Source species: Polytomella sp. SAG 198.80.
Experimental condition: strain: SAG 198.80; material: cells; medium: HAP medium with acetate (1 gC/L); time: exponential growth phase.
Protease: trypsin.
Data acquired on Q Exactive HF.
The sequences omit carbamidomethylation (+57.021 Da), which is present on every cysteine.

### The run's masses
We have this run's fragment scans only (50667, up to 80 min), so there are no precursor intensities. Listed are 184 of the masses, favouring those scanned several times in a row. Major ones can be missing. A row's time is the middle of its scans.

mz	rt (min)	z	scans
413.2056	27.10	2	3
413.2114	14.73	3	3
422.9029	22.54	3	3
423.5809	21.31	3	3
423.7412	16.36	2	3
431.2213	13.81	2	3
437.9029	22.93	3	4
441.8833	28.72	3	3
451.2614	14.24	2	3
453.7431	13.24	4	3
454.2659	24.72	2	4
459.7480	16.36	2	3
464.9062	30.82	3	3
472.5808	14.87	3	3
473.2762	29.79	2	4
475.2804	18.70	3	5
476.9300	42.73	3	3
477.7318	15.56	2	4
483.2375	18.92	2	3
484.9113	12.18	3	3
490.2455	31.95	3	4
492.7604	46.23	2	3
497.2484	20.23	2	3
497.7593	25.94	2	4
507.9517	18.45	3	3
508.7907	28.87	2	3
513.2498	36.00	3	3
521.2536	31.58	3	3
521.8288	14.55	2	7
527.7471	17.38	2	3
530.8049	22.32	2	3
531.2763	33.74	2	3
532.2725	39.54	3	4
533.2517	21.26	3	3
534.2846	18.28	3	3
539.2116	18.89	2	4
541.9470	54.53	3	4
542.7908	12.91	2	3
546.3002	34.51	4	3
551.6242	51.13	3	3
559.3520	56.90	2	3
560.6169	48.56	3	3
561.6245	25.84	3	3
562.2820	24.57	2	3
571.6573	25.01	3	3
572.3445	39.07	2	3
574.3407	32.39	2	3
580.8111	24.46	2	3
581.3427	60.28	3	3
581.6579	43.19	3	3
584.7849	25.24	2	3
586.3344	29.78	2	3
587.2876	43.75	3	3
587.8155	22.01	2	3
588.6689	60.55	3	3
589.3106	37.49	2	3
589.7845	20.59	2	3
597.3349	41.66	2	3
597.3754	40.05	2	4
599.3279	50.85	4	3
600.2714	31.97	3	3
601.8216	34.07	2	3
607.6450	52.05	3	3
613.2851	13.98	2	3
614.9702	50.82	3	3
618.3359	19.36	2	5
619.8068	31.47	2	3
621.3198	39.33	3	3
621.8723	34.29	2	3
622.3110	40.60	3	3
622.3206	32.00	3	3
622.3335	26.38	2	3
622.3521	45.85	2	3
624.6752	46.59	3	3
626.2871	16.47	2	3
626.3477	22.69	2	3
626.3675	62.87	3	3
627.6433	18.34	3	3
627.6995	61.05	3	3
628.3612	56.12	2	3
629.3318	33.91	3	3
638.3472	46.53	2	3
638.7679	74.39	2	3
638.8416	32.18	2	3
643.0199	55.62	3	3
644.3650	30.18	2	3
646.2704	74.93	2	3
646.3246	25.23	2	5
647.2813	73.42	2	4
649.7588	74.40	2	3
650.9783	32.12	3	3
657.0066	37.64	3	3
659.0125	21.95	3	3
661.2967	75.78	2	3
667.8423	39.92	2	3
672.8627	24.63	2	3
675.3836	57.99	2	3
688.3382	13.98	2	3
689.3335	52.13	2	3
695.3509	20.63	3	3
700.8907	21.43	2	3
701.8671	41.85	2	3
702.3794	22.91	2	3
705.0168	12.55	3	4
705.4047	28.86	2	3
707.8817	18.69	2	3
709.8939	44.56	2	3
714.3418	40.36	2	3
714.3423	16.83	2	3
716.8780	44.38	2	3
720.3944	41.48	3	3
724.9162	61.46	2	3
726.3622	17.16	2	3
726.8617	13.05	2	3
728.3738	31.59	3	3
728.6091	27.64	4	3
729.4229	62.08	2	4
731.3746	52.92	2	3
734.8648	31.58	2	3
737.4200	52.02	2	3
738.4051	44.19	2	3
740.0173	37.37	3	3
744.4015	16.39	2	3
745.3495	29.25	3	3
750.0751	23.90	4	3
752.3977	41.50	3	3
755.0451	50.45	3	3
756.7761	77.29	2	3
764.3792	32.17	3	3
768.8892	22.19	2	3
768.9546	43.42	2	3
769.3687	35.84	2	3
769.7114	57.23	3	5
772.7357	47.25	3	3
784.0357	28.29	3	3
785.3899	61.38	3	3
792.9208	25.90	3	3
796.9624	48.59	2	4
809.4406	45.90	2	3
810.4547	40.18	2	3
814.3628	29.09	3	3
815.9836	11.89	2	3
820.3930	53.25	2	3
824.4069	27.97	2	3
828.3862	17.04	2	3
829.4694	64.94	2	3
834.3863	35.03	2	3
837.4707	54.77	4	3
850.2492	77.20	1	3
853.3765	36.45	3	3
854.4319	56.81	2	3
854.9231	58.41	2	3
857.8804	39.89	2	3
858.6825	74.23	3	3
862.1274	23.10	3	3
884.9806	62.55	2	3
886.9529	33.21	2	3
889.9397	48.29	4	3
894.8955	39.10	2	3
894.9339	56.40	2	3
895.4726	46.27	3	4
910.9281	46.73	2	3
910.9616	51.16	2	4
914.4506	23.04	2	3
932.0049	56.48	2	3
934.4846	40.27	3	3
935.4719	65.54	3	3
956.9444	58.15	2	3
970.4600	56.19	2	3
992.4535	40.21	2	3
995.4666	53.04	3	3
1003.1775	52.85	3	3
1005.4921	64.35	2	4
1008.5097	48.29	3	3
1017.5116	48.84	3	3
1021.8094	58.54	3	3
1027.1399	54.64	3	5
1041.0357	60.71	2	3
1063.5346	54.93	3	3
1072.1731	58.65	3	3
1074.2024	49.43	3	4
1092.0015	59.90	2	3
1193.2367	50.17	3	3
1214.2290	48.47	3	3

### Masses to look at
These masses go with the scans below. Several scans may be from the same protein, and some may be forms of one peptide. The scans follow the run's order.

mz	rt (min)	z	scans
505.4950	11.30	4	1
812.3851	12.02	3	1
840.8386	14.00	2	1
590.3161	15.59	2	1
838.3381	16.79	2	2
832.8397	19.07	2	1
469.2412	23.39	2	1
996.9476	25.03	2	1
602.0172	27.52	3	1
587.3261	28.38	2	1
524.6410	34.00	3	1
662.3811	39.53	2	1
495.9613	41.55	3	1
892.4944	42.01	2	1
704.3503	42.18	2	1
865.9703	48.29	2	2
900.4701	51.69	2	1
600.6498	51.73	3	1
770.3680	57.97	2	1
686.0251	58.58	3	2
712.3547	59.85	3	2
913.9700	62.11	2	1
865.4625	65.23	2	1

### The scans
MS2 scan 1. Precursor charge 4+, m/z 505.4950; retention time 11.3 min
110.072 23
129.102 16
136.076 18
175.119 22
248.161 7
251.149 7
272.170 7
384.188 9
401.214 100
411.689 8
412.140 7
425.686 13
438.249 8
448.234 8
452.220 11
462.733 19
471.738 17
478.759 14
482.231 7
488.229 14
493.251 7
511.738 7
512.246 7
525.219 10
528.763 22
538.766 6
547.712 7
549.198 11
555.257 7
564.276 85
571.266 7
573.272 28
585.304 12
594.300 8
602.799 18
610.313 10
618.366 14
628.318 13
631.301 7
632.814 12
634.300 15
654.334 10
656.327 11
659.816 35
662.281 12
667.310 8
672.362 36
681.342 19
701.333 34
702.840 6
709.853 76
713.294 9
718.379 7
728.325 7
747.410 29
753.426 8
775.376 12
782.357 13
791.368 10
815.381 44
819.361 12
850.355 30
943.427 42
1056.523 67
Top hit: TSLHCNHILQNHYPER
Estimated confidence: very strong, 99%
Other possibilities: none found
Protein: CRAL-TRIO domain-containing protein (PPAR00522_LOCUS22163, A0A7S0VLS0, Polytomella parva)
Peak annotations: 401.214 = y_3, 564.276 = y_4, 1056.523 = y_8, 815.381 = y_6, 943.427 = y_7, 659.816 = b_11(2+), 701.333 = y_5, 850.355 = b_7, 573.272 = y_13(3+), 110.072 = imm H, 528.763 = y_8(2+), 175.119 = y_1, 136.076 = imm Y, 602.799 = b_10(2+), 782.357 = y_12-NH3(2+), 425.686 = b_7(2+), 585.304 = y_9(2+), 549.198 = int HCNH, 525.219 = int LHCN, 384.188 = y_3-NH3, 713.294 = b_6, 482.231 = b_8(2+), 493.251 = int LQNH, 412.140 = int HCN, 251.149 = int LH, 538.766 = b_9(2+)

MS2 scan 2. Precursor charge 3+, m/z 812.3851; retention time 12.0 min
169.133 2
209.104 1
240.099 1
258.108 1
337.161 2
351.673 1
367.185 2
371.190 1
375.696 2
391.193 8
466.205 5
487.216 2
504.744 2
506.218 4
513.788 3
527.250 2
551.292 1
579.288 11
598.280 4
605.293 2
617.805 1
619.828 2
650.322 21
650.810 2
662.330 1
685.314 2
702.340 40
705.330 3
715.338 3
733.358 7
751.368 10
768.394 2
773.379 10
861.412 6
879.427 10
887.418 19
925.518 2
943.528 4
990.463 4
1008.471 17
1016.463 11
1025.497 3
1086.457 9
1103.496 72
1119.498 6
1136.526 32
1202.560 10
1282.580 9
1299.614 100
Top hit: AHQELATQEQPVSENAPVDSER
Estimated confidence: very strong, 99%
Other possibilities: none found
Protein: Kinesin-like protein (PPAR00522_LOCUS997, A0A7S0UPB0, Polytomella parva)
Peak annotations: 1299.614 = y_12, 1103.496 = y_10, 702.340 = y_6, 1136.526 = b_10, 650.322 = b_6, 887.418 = y_8, 1008.471 = b_9, 579.288 = b_5, 1016.463 = y_9, 773.379 = y_7, 879.427 = b_8, 751.368 = b_7, 1202.560 = y_11, 1086.457 = y_10-NH3, 1282.580 = y_12-NH3, 391.193 = y_3, 733.358 = b_7-H2O, 1119.498 = b_10-NH3, 861.412 = b_8-H2O, 466.205 = b_4, 598.280 = int PVSENA, 990.463 = b_9-H2O, 506.218 = y_4, 705.330 = y_13-H2O(2+), 685.314 = y_6-NH3, 487.216 = int TQEQ, 605.293 = y_5, 367.185 = b_7-H2O(2+), 504.744 = b_9(2+), 337.161 = b_3, 351.673 = y_6(2+), 258.108 = int QE, 209.104 = b_2, 240.099 = int QE-H2O, 551.292 = a_5, 371.190 = int QEL

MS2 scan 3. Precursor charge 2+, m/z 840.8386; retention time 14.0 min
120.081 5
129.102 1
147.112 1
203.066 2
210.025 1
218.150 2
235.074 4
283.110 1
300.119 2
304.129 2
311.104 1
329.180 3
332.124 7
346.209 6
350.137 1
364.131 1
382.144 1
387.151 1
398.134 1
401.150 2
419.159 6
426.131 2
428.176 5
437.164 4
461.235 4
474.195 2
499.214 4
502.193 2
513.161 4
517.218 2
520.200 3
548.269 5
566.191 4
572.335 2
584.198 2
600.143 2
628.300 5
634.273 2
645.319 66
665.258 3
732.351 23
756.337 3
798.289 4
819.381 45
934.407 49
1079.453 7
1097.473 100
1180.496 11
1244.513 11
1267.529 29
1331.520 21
Top hit: DSFSM[+15.9949]YDSSPSDQAK
Estimated confidence: very strong, 99%
Other possibilities: none found
Protein: Protein FAM136A (PPAR00522_LOCUS8518, A0A7S0UU73, Polytomella parva)
Peak annotations: 1097.473 = y_10, 645.319 = y_6, 934.407 = y_9, 819.381 = y_8, 732.351 = y_7, 1331.520 = y_12, 1244.513 = y_11, 332.124 = b_3-H2O, 1079.453 = y_10-H2O, 346.209 = y_3, 419.159 = b_4-H2O, 120.081 = imm F, 628.300 = y_6-NH3, 428.176 = int PSDQ, 548.269 = y_5, 798.289 = b_7-CH4SO, 513.161 = int SM[+15.9949]YD, 499.214 = int PSDQA, 437.164 = b_4, 461.235 = y_4, 566.191 = b_5-H2O, 235.074 = int SM[+15.9949], 329.180 = y_3-NH3, 520.200 = b_5-CH4SO, 300.119 = int PSD, 426.131 = int M[+15.9949]YD, 584.198 = b_5, 203.066 = b_2, 218.150 = y_2, 398.134 = int SM[+15.9949]Y, 283.110 = int M[+15.9949]Y-CO, 382.144 = int FSM[+15.9949], 364.131 = int FSM[+15.9949]-H2O, 147.112 = y_1, 129.102 = y_1-H2O, 311.104 = int M[+15.9949]Y, 350.137 = b_3, 387.151 = int DSSP

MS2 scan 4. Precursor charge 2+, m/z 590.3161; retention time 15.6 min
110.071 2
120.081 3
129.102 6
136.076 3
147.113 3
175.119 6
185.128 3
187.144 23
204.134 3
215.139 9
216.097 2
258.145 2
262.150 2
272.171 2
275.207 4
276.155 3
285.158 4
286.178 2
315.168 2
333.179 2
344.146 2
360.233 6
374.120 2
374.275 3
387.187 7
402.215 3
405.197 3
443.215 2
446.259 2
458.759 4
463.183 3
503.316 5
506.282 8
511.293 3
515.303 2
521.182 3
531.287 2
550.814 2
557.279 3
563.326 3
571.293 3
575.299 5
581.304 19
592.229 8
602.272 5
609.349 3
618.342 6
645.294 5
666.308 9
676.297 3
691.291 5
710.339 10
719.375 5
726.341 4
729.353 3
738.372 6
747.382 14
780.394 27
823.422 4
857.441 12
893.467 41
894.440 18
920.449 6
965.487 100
Top hit: TLAFEDEVKK
Estimated confidence: very strong, 99%
Other possibilities: none found
Protein: CRAL-TRIO domain-containing protein (PPAR00522_LOCUS22163, A0A7S0VLS0, Polytomella parva)
Peak annotations: 965.487 = y_8, 187.144 = a_2, 581.304 = p-H2O(2+), 894.440 = y_7, 747.382 = y_6, 215.139 = b_2, 129.102 = y_1-H2O, 618.342 = y_5, 503.316 = y_4, 275.207 = y_2, 120.081 = imm F, 521.182 = int FEDE, 374.275 = y_3, 147.113 = y_1, 463.183 = int AFED, 185.128 = int LA, 374.120 = int EDE, 344.146 = int DEV, 286.178 = b_3

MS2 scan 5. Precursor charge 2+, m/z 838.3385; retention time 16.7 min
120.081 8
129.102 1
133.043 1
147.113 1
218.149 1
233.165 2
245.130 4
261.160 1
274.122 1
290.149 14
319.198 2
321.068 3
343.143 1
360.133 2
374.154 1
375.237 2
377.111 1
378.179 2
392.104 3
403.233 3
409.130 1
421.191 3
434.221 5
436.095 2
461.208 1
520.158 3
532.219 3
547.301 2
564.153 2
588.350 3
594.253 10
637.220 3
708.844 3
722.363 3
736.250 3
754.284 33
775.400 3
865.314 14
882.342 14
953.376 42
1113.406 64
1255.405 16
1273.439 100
Top hit: AAFLCCAQCCDTAK
Estimated confidence: very strong, 99%
Other possibilities: none found
Protein: Protein FAM136A (PPAR00522_LOCUS8518, A0A7S0UU73, Polytomella parva)
Peak annotations: 1273.439 = y_10, 1113.406 = y_9, 953.376 = y_8, 754.284 = y_6, 882.342 = y_7, 290.149 = b_3, 865.314 = y_7-NH3, 594.253 = y_5, 120.081 = imm F, 434.221 = y_4, 403.233 = b_4, 637.220 = y_10(2+), 421.191 = int FLC, 321.068 = int CC, 392.104 = int CCA, 319.198 = y_3, 375.237 = a_4, 233.165 = int FL-CO, 564.153 = int QCCD, 360.133 = int CAQ, 436.095 = int CCD, 129.102 = y_1-H2O, 147.113 = y_1, 261.160 = int FL, 377.111 = int CDT, 218.149 = y_2, 133.043 = imm C(cam), 274.122 = int LC

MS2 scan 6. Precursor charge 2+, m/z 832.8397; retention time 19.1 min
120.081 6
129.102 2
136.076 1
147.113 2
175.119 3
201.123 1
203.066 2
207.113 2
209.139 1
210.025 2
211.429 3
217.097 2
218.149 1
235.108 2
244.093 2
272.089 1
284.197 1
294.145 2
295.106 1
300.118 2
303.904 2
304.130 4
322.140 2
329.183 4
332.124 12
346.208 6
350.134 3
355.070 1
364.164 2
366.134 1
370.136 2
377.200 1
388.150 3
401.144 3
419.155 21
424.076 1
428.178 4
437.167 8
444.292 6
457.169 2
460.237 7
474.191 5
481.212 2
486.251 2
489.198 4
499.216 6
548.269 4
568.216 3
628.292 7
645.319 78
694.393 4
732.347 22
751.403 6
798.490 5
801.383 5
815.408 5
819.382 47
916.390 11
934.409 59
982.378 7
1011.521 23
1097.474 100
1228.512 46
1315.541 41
Relative to scan 3, this peptide measures about 16.00 Da lighter. Recurring here: that scan's y_2, y_3, y_5, y_6, y_7, y_8, y_9 and y_10. Shifted by that mass: that scan's y_11 to 1228.512, y_12 to 1315.541.
Top hit: DSFSMYDSSPSDQAK
Estimated confidence: very strong, 99%
Other possibilities: none found
Protein: Protein FAM136A (PPAR00522_LOCUS8518, A0A7S0UU73, Polytomella parva)
Peak annotations: 1097.474 = y_10, 645.319 = y_6, 934.409 = y_9, 819.382 = y_8, 1228.512 = y_11, 1315.541 = y_12, 732.347 = y_7, 419.155 = b_4-H2O, 332.124 = b_3-H2O, 916.390 = y_9-H2O, 437.167 = b_4, 628.292 = y_6-NH3, 120.081 = imm F, 499.216 = int PSDQA, 346.208 = y_3, 428.178 = int PSDQ, 548.269 = y_5, 329.183 = y_3-NH3, 350.134 = b_3, 235.108 = int SF, 203.066 = b_2, 322.140 = a_3, 244.093 = int DQ, 300.118 = int PSD, 147.113 = y_1, 129.102 = y_1-H2O, 217.097 = int SF-H2O, 207.113 = int SF-CO, 136.076 = imm Y, 218.149 = y_2, 201.123 = y_2-NH3

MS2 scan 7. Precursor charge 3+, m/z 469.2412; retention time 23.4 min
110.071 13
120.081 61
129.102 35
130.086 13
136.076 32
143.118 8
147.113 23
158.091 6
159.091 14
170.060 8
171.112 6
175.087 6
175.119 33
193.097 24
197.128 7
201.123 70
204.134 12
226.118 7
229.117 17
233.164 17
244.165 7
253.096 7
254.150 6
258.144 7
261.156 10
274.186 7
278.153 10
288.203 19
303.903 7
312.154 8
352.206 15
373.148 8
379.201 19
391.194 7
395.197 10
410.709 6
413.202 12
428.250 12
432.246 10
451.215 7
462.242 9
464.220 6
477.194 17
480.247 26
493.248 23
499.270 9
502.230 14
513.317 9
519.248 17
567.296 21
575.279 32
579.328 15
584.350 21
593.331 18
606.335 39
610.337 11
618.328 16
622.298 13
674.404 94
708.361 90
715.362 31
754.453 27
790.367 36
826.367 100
Top hit: no reliable match

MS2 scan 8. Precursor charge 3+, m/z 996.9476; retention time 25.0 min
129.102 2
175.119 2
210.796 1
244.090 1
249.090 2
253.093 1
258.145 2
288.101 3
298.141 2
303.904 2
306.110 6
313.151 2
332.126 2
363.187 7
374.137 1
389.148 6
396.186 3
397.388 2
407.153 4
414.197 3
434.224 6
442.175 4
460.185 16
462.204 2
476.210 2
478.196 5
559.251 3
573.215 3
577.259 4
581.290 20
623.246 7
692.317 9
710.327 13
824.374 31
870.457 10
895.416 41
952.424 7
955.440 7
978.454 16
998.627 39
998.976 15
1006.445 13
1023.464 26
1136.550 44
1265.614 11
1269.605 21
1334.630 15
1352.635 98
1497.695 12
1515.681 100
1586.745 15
Top hit: unknown

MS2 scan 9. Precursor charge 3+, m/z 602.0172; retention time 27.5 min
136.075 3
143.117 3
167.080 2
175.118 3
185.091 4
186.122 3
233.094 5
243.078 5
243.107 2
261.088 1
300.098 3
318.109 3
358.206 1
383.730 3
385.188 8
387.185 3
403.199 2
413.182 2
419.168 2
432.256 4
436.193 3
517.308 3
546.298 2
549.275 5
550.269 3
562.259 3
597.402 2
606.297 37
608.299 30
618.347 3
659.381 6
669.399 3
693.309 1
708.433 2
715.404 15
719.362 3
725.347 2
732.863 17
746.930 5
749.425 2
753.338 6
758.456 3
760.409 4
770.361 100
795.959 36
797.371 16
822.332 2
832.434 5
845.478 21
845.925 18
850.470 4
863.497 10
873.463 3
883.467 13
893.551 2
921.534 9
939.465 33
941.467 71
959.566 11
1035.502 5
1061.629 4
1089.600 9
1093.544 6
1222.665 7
Top hit: NVVLRPLEPAPTSALAR
Estimated confidence: strong, 90%
Other possibilities: none found
Protein: SNU114 homolog (PPAR00522_LOCUS5421, A0A7S0YGH6, Polytomella parva)
Peak annotations: 795.959 = y_15(2+), 715.404 = y_7, 921.534 = b_8, 1222.665 = y_12, 175.118 = y_1, 517.308 = y_5, 618.347 = y_6, 186.122 = a_2, 893.551 = a_8, 358.206 = y_7(2+)

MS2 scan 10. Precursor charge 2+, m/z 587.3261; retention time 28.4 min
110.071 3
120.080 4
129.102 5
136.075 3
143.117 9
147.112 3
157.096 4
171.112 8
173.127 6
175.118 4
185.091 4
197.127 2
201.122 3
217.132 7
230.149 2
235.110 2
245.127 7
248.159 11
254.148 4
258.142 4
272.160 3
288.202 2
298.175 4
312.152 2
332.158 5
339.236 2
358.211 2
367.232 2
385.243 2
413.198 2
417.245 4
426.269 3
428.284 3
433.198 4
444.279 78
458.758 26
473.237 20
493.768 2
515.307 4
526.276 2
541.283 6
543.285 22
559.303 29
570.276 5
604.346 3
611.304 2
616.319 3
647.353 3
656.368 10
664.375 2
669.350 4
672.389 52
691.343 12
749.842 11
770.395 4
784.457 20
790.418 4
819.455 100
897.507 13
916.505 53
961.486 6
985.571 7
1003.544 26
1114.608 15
Top hit: AVSPFIDPVTK
Estimated confidence: very strong, 99%
Other possibilities: none found
Protein: CRAL-TRIO domain-containing protein (PPAR00522_LOCUS22163, A0A7S0VLS0, Polytomella parva)
Peak annotations: 819.455 = y_7, 444.279 = y_4, 916.505 = y_8, 672.389 = y_6, 559.303 = y_5, 1003.544 = y_9, 458.758 = y_8(2+), 473.237 = int PFID, 248.159 = y_2, 143.117 = a_2, 171.112 = b_2, 245.127 = int PF, 217.132 = int PF-CO, 173.127 = int VT-CO, 332.158 = int SPF, 129.102 = y_1-H2O, 298.175 = int PVT, 120.080 = imm F, 157.096 = int SP-CO, 185.091 = int SP, 258.142 = b_3, 426.269 = y_4-H2O, 147.112 = y_1, 201.122 = int VT, 413.198 = int DPVT, 358.211 = int PFI, 197.127 = int PV, 230.149 = a_3, 312.152 = int DPV

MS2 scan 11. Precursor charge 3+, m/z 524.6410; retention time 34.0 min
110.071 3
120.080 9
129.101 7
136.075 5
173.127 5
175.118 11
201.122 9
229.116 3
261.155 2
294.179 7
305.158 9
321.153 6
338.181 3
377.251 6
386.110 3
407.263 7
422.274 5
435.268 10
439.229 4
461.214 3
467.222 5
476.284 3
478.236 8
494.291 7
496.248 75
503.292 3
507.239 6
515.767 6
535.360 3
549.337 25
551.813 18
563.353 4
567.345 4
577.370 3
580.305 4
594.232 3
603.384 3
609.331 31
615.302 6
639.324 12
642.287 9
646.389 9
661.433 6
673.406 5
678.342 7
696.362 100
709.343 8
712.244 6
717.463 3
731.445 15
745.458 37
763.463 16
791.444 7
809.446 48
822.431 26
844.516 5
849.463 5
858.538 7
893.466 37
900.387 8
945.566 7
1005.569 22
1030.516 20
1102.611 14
Top hit: EVIKPPVLSLGTYR
Estimated confidence: very strong, 99%
Other possibilities: none found
Protein: S5 DRBM domain-containing protein (PPAR00522_LOCUS2145, A0A7S0YAF8, Polytomella parva)
Peak annotations: 696.362 = y_6, 496.248 = y_4, 809.446 = y_7, 745.458 = b_7-H2O, 609.331 = y_5, 549.337 = b_5-H2O, 1005.569 = y_9, 551.813 = y_10(2+), 763.463 = b_7, 1102.611 = y_10, 175.118 = y_1, 201.122 = a_2, 646.389 = b_6-H2O, 478.236 = y_4-H2O, 858.538 = b_8-H2O, 945.566 = b_9-H2O, 407.263 = int PPVL, 294.179 = int PPV, 791.444 = y_7-H2O, 678.342 = y_6-H2O, 494.291 = int PPVLS, 321.153 = y_2-NH3, 422.274 = int KPPV, 136.075 = imm Y, 439.229 = y_3, 567.345 = b_5, 338.181 = y_2, 229.116 = b_2, 503.292 = y_9(2+)

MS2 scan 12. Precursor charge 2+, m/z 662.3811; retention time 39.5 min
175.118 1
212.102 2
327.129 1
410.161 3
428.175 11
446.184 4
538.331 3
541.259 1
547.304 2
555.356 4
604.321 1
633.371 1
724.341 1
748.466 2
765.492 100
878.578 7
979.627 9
Top hit: DTQTIPIPLAVR
Estimated confidence: strong, 90%
Other possibilities: none found
Protein: S5 DRBM domain-containing protein (PPAR00522_LOCUS2145, A0A7S0YAF8, Polytomella parva)
Peak annotations: 765.492 = y_7, 428.175 = b_4-H2O, 979.627 = y_9, 878.578 = y_8, 555.356 = y_5, 446.184 = b_4, 538.331 = y_5-NH3, 748.466 = y_7-NH3, 327.129 = b_3-H2O, 541.259 = b_5-H2O, 175.118 = y_1

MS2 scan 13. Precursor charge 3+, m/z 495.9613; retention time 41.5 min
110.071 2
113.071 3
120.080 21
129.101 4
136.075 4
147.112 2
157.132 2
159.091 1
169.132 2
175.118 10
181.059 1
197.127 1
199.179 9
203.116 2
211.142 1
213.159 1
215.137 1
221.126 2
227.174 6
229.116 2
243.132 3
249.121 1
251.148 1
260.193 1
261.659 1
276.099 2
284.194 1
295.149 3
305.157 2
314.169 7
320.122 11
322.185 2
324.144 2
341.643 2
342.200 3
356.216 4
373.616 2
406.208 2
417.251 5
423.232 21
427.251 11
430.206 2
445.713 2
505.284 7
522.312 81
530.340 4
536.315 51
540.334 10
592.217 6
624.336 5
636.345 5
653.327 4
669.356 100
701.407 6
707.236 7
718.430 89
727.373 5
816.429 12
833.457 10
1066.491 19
Top hit: LLEALIDPVPLHR
Estimated confidence: very strong, 99%
Other possibilities: none found
Protein: SNU114 homolog (PPAR00522_LOCUS5421, A0A7S0YGH6, Polytomella parva)
Peak annotations: 718.430 = y_6, 522.312 = y_4, 816.429 = y_7-NH3, 427.251 = b_4, 175.118 = y_1, 540.334 = b_5, 833.457 = y_7, 199.179 = a_2, 314.169 = int LEA, 505.284 = y_4-NH3, 701.407 = y_6-NH3, 227.174 = b_2, 356.216 = b_3, 295.149 = y_2-NH3, 243.132 = int LE, 342.200 = int LID, 169.132 = int PV-CO, 229.116 = int ID, 110.071 = imm H, 215.137 = int LE-CO, 261.659 = y_4(2+), 197.127 = int PV, 251.148 = int LH, 211.142 = int PL

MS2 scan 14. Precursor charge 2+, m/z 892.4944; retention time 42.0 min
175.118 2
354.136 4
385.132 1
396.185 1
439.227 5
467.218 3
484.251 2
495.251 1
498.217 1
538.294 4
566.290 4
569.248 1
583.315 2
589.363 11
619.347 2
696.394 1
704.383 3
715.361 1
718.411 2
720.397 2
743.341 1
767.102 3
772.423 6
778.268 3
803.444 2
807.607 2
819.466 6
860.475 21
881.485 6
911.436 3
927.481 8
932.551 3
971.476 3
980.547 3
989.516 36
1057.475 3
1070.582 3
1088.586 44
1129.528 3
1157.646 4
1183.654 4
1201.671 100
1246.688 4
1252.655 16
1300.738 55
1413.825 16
Top hit: AGAGNLVLVEGVDTTIVR
Estimated confidence: very strong, 99%
Other possibilities: none found
Protein: SNU114 homolog (PPAR00522_LOCUS5421, A0A7S0YGH6, Polytomella parva)
Peak annotations: 1201.671 = y_11, 1300.738 = y_12, 1088.586 = y_10, 989.516 = y_9, 860.475 = y_8, 1413.825 = y_13, 589.363 = y_5, 819.466 = y_16-H2O(2+), 1183.654 = y_11-H2O, 354.136 = b_5-NH3, 566.290 = b_7-NH3, 467.218 = b_6-NH3, 704.383 = y_6, 1070.582 = y_10-H2O, 484.251 = b_6, 175.118 = y_1, 583.315 = b_7, 696.394 = b_8

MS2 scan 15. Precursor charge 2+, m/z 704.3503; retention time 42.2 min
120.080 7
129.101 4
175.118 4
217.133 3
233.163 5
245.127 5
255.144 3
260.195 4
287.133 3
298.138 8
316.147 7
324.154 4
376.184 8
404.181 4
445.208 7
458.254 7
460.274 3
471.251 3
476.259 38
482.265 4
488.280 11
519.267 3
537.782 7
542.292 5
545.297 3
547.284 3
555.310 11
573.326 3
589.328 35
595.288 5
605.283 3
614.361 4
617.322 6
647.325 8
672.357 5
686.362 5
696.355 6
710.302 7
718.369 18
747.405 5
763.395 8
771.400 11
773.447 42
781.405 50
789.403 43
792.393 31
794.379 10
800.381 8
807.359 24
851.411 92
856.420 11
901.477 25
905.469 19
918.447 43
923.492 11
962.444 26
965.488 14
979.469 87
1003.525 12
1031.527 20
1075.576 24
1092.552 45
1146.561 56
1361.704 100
Top hit: DSIIQGFQWGTR
Estimated confidence: very strong, 99%
Other possibilities: none found
Protein: SNU114 homolog (PPAR00522_LOCUS5421, A0A7S0YGH6, Polytomella parva)
Peak annotations: 851.411 = y_7, 979.469 = y_8, 1092.552 = y_9, 962.444 = y_8-NH3, 794.379 = y_6, 298.138 = b_3-H2O, 647.325 = y_5, 316.147 = b_3, 120.080 = imm F, 537.782 = y_9-H2O(2+), 175.118 = y_1, 519.267 = y_4

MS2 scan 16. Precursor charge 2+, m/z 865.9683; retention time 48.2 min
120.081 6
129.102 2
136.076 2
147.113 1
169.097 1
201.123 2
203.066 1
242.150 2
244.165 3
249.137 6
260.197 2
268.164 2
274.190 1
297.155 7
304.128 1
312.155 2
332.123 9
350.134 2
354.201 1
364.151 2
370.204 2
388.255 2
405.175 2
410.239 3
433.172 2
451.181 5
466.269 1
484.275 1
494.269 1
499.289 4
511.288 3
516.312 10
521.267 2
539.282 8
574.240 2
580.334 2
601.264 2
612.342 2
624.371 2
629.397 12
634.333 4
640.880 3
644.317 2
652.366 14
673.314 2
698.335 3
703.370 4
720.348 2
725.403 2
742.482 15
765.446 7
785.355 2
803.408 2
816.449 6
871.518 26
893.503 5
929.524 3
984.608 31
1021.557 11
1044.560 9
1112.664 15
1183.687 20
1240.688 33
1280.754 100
Top hit: DSFTPAQLELIQQLK
Estimated confidence: very strong, 99%
Other possibilities: none found
Protein: CRAL-TRIO domain-containing protein (PPAR00522_LOCUS22163, A0A7S0VLS0, Polytomella parva)
Peak annotations: 1280.754 = y_11, 984.608 = y_8, 871.518 = y_7, 1112.664 = y_9, 742.482 = y_6, 652.366 = int PAQLEL, 629.397 = y_5, 516.312 = y_4, 332.123 = b_3-H2O, 539.282 = int PAQLE, 297.155 = int PAQ, 120.081 = imm F, 451.181 = b_4, 499.289 = y_4-NH3, 410.239 = int PAQL, 640.880 = y_11(2+), 350.134 = b_3, 388.255 = y_3, 601.264 = b_6-H2O, 129.102 = y_1-H2O, 242.150 = int QL, 433.172 = b_4-H2O, 260.197 = y_2, 484.275 = int QLEL, 169.097 = int PA, 147.113 = y_1, 203.066 = b_2

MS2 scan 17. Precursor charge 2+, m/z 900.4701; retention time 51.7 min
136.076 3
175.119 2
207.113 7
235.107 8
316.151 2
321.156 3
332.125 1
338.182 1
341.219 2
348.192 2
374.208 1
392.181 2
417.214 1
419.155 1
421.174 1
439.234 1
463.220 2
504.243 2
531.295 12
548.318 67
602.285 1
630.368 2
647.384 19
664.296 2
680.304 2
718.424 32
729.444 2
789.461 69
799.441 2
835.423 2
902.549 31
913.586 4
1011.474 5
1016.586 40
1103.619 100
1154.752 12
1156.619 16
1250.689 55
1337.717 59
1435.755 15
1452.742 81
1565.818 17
Top hit: AYLDSFSNLAAVPLYR
Estimated confidence: very strong, 99%
Other possibilities: none found
Protein: S5 DRBM domain-containing protein (PPAR00522_LOCUS2145, A0A7S0YAF8, Polytomella parva)
Peak annotations: 1103.619 = y_10, 1452.742 = y_13, 789.461 = y_7, 548.318 = y_4, 1337.717 = y_12, 1250.689 = y_11, 1016.586 = y_9, 718.424 = y_6, 902.549 = y_8, 647.384 = y_5, 1565.818 = y_14, 531.295 = y_4-NH3, 235.107 = b_2, 207.113 = a_2, 1011.474 = b_9, 321.156 = y_2-NH3, 136.076 = imm Y, 175.119 = y_1, 392.181 = int YLD, 463.220 = b_4, 348.192 = b_3, 316.151 = int LDS, 338.182 = y_2, 374.208 = int PLY

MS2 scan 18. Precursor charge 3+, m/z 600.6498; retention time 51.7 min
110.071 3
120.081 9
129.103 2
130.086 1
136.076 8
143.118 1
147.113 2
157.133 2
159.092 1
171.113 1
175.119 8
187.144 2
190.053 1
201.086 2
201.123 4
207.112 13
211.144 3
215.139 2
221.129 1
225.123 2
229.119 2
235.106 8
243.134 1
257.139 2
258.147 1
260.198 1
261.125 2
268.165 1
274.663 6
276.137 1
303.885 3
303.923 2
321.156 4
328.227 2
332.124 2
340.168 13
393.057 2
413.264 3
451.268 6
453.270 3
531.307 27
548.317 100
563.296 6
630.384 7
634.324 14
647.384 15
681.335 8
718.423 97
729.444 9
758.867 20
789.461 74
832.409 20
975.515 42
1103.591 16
Same neutral mass as scan 17, at another charge and at about the same time. Recurring here: scan 17's b_2, y_1, y_4, y_5, y_6 and y_7.
Top hit: AYLDSFSNLAAVPLYR
Estimated confidence: strong, 90%
Other possibilities: none found
Protein: S5 DRBM domain-containing protein (PPAR00522_LOCUS2145, A0A7S0YAF8, Polytomella parva)
Peak annotations: 548.317 = y_4, 718.423 = y_6, 789.461 = y_7, 647.384 = y_5, 207.112 = a_2, 120.081 = imm F, 235.106 = b_2, 175.119 = y_1, 136.076 = imm Y, 274.663 = y_4(2+), 451.268 = y_3, 201.123 = int LD-CO, 321.156 = y_2-NH3, 211.144 = int PL, 229.119 = int LD, 171.113 = int AV, 268.165 = int AVP, 143.118 = int AV-CO

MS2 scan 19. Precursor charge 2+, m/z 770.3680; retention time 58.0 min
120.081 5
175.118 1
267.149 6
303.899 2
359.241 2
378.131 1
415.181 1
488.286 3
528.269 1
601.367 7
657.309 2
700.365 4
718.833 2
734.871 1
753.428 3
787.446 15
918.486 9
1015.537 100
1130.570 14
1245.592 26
Top hit: FFDDPMWLELAR
Estimated confidence: very strong, 99%
Other possibilities: none found
Protein: SNU114 homolog (PPAR00522_LOCUS5421, A0A7S0YGH6, Polytomella parva)
Peak annotations: 1015.537 = y_8, 1245.592 = y_10, 787.446 = y_6, 1130.570 = y_9, 918.486 = y_7, 601.367 = y_5, 267.149 = a_2, 120.081 = imm F, 488.286 = y_4, 359.241 = y_3, 657.309 = int PMWLE, 378.131 = int FDD, 175.118 = y_1, 415.181 = int PMW

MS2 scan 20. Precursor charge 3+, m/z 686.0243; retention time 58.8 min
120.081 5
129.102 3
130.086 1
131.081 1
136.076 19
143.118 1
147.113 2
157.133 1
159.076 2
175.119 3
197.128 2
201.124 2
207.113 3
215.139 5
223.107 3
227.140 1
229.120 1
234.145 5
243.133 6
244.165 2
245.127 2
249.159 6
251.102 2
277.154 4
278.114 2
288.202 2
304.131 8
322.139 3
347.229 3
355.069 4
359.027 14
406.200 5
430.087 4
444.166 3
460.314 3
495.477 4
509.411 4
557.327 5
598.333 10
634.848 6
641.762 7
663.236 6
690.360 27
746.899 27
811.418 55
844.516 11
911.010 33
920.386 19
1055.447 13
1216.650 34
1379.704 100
Top hit: ASYLEIYNEEIRDLLSK
Estimated confidence: very strong, 99%
Other possibilities: none found
Protein: Kinesin-like protein (PPAR00522_LOCUS997, A0A7S0UPB0, Polytomella parva)
Peak annotations: 1379.704 = y_11, 811.418 = y_13(2+), 1216.650 = y_10, 690.360 = y_11(2+), 746.899 = y_12(2+), 136.076 = imm Y, 844.516 = y_7, 304.131 = b_3-H2O, 249.159 = int YL-CO, 243.133 = int LE, 234.145 = y_2, 215.139 = int LE-CO, 557.327 = y_5-H2O, 277.154 = int YL, 347.229 = y_3, 460.314 = y_4, 129.102 = y_1-H2O, 322.139 = b_3, 223.107 = int SY-CO, 251.102 = int SY, 147.113 = y_1, 159.076 = b_2, 201.124 = int LS, 278.114 = int YN, 130.086 = y_1-NH3, 229.120 = int DL, 131.081 = a_2

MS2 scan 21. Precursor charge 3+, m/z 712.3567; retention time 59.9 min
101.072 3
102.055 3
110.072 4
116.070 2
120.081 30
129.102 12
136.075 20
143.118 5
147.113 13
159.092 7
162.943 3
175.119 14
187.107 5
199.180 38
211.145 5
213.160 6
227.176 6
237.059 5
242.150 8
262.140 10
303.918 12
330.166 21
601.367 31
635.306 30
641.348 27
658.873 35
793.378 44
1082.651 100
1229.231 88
Top hit: none found

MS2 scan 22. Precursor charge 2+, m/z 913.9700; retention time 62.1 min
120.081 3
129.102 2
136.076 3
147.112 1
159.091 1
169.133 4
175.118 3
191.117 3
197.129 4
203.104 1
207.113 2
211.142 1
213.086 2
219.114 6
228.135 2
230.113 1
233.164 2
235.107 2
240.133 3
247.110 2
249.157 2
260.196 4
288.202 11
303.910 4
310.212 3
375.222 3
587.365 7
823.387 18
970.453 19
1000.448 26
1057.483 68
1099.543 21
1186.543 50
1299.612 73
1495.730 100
Top hit: AFLPVIESFGFESDLR
Estimated confidence: very strong, 99%
Other possibilities: none found
Protein: SNU114 homolog (PPAR00522_LOCUS5421, A0A7S0YGH6, Polytomella parva)
Peak annotations: 1495.730 = y_13, 1299.612 = y_11, 1057.483 = y_9, 1186.543 = y_10, 970.453 = y_8, 823.387 = y_7, 288.202 = y_2, 219.114 = b_2, 197.129 = int PV, 169.133 = int PV-CO, 191.117 = a_2, 310.212 = int LPV, 175.118 = y_1, 120.081 = imm F, 235.107 = int SF, 207.113 = int SF-CO, 211.142 = int LP

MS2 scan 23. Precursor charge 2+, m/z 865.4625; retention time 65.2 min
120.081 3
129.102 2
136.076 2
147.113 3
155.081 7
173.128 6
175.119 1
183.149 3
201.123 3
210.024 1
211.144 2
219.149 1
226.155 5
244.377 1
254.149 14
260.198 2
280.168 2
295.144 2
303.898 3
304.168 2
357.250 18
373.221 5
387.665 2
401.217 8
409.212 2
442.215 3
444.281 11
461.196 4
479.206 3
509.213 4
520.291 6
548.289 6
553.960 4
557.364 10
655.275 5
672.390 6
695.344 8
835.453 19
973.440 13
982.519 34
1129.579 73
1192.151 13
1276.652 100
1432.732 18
Top hit: SLPGVFFFYDLSPIK
Estimated confidence: very strong, 99%
Other possibilities: none found
Protein: Endoplasmic reticulum vesicle transporter C-terminal domain-containing protein (PPAR00522_LOCUS20049, A0A7S0VPR8, Polytomella parva)
Peak annotations: 1276.652 = y_10, 1129.579 = y_9, 982.519 = y_8, 835.453 = y_7, 357.250 = y_3, 1432.732 = y_12, 254.149 = int PGV, 444.281 = y_4, 557.364 = y_5, 401.217 = int PGVF, 155.081 = int PG, 548.289 = int PGVFF, 672.390 = y_6, 173.128 = a_2, 120.081 = imm F, 183.149 = int LP-CO, 147.113 = y_1, 201.123 = b_2, 129.102 = y_1-H2O, 295.144 = int FF, 211.144 = int LP, 260.198 = y_2, 280.168 = b_3-H2O, 136.076 = imm Y

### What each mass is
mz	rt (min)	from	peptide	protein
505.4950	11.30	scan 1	TSLHCNHILQNHYPER	CRAL-TRIO domain-containing protein (A0A7S0VLS0)
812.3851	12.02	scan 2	AHQELATQEQPVSENAPVDSER	Kinesin-like protein (A0A7S0UPB0)
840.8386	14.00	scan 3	DSFSM[+15.9949]YDSSPSDQAK	Protein FAM136A (A0A7S0UU73)
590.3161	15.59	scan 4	TLAFEDEVKK	CRAL-TRIO domain-containing protein (A0A7S0VLS0)
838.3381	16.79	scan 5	AAFLCCAQCCDTAK	Protein FAM136A (A0A7S0UU73)
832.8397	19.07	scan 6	DSFSMYDSSPSDQAK	Protein FAM136A (A0A7S0UU73)
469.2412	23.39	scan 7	unknown	-
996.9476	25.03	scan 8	unknown	-
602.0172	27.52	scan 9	NVVLRPLEPAPTSALAR	SNU114 homolog (A0A7S0YGH6)
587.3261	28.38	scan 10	AVSPFIDPVTK	CRAL-TRIO domain-containing protein (A0A7S0VLS0)
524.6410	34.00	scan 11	EVIKPPVLSLGTYR	S5 DRBM domain-containing protein (A0A7S0YAF8)
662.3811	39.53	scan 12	DTQTIPIPLAVR	S5 DRBM domain-containing protein (A0A7S0YAF8)
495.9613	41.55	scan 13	LLEALIDPVPLHR	SNU114 homolog (A0A7S0YGH6)
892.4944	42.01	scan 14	AGAGNLVLVEGVDTTIVR	SNU114 homolog (A0A7S0YGH6)
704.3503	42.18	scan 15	DSIIQGFQWGTR	SNU114 homolog (A0A7S0YGH6)
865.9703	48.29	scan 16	DSFTPAQLELIQQLK	CRAL-TRIO domain-containing protein (A0A7S0VLS0)
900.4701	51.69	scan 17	AYLDSFSNLAAVPLYR	S5 DRBM domain-containing protein (A0A7S0YAF8)
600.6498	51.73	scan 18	AYLDSFSNLAAVPLYR	S5 DRBM domain-containing protein (A0A7S0YAF8)
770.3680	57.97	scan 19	FFDDPMWLELAR	SNU114 homolog (A0A7S0YGH6)
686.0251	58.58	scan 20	ASYLEIYNEEIRDLLSK	Kinesin-like protein (A0A7S0UPB0)
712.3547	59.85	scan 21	unknown	-
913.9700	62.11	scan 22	AFLPVIESFGFESDLR	SNU114 homolog (A0A7S0YGH6)
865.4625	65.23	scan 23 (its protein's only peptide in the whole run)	SLPGVFFFYDLSPIK	Endoplasmic reticulum vesicle transporter C-terminal domain-containing protein (A0A7S0VPR8) (rests on one peptide)

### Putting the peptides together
- Scans 1, 4, 10 and 16: 4 peptides of CRAL-TRIO domain-containing protein (PPAR00522_LOCUS22163, A0A7S0VLS0, Polytomella parva). These scans cover residues 6-20, 160-175, 194-204 and 251-260 of its 330 residues.
- Scans 2 and 20: 2 peptides of Kinesin-like protein (PPAR00522_LOCUS997, A0A7S0UPB0, Polytomella parva). These scans cover residues 141-157 and 661-682 of its 707 residues.
- Scans 3, 5 and 6: 2 peptides of Protein FAM136A (PPAR00522_LOCUS8518, A0A7S0UU73, Polytomella parva). These scans cover residues 33-46 and 93-107 of its 141 residues.
- Scans 9, 13, 14, 15, 19 and 22: 6 peptides of SNU114 homolog (PPAR00522_LOCUS5421, A0A7S0YGH6, Polytomella parva). These scans cover residues 111-128, 348-359, 375-387, 457-472, 499-515 and 536-547 of its 554 residues.
- Scans 11, 12, 17 and 18: 3 peptides of S5 DRBM domain-containing protein (PPAR00522_LOCUS2145, A0A7S0YAF8, Polytomella parva). These scans cover residues 161-172, 232-247 and 334-347 of its 361 residues.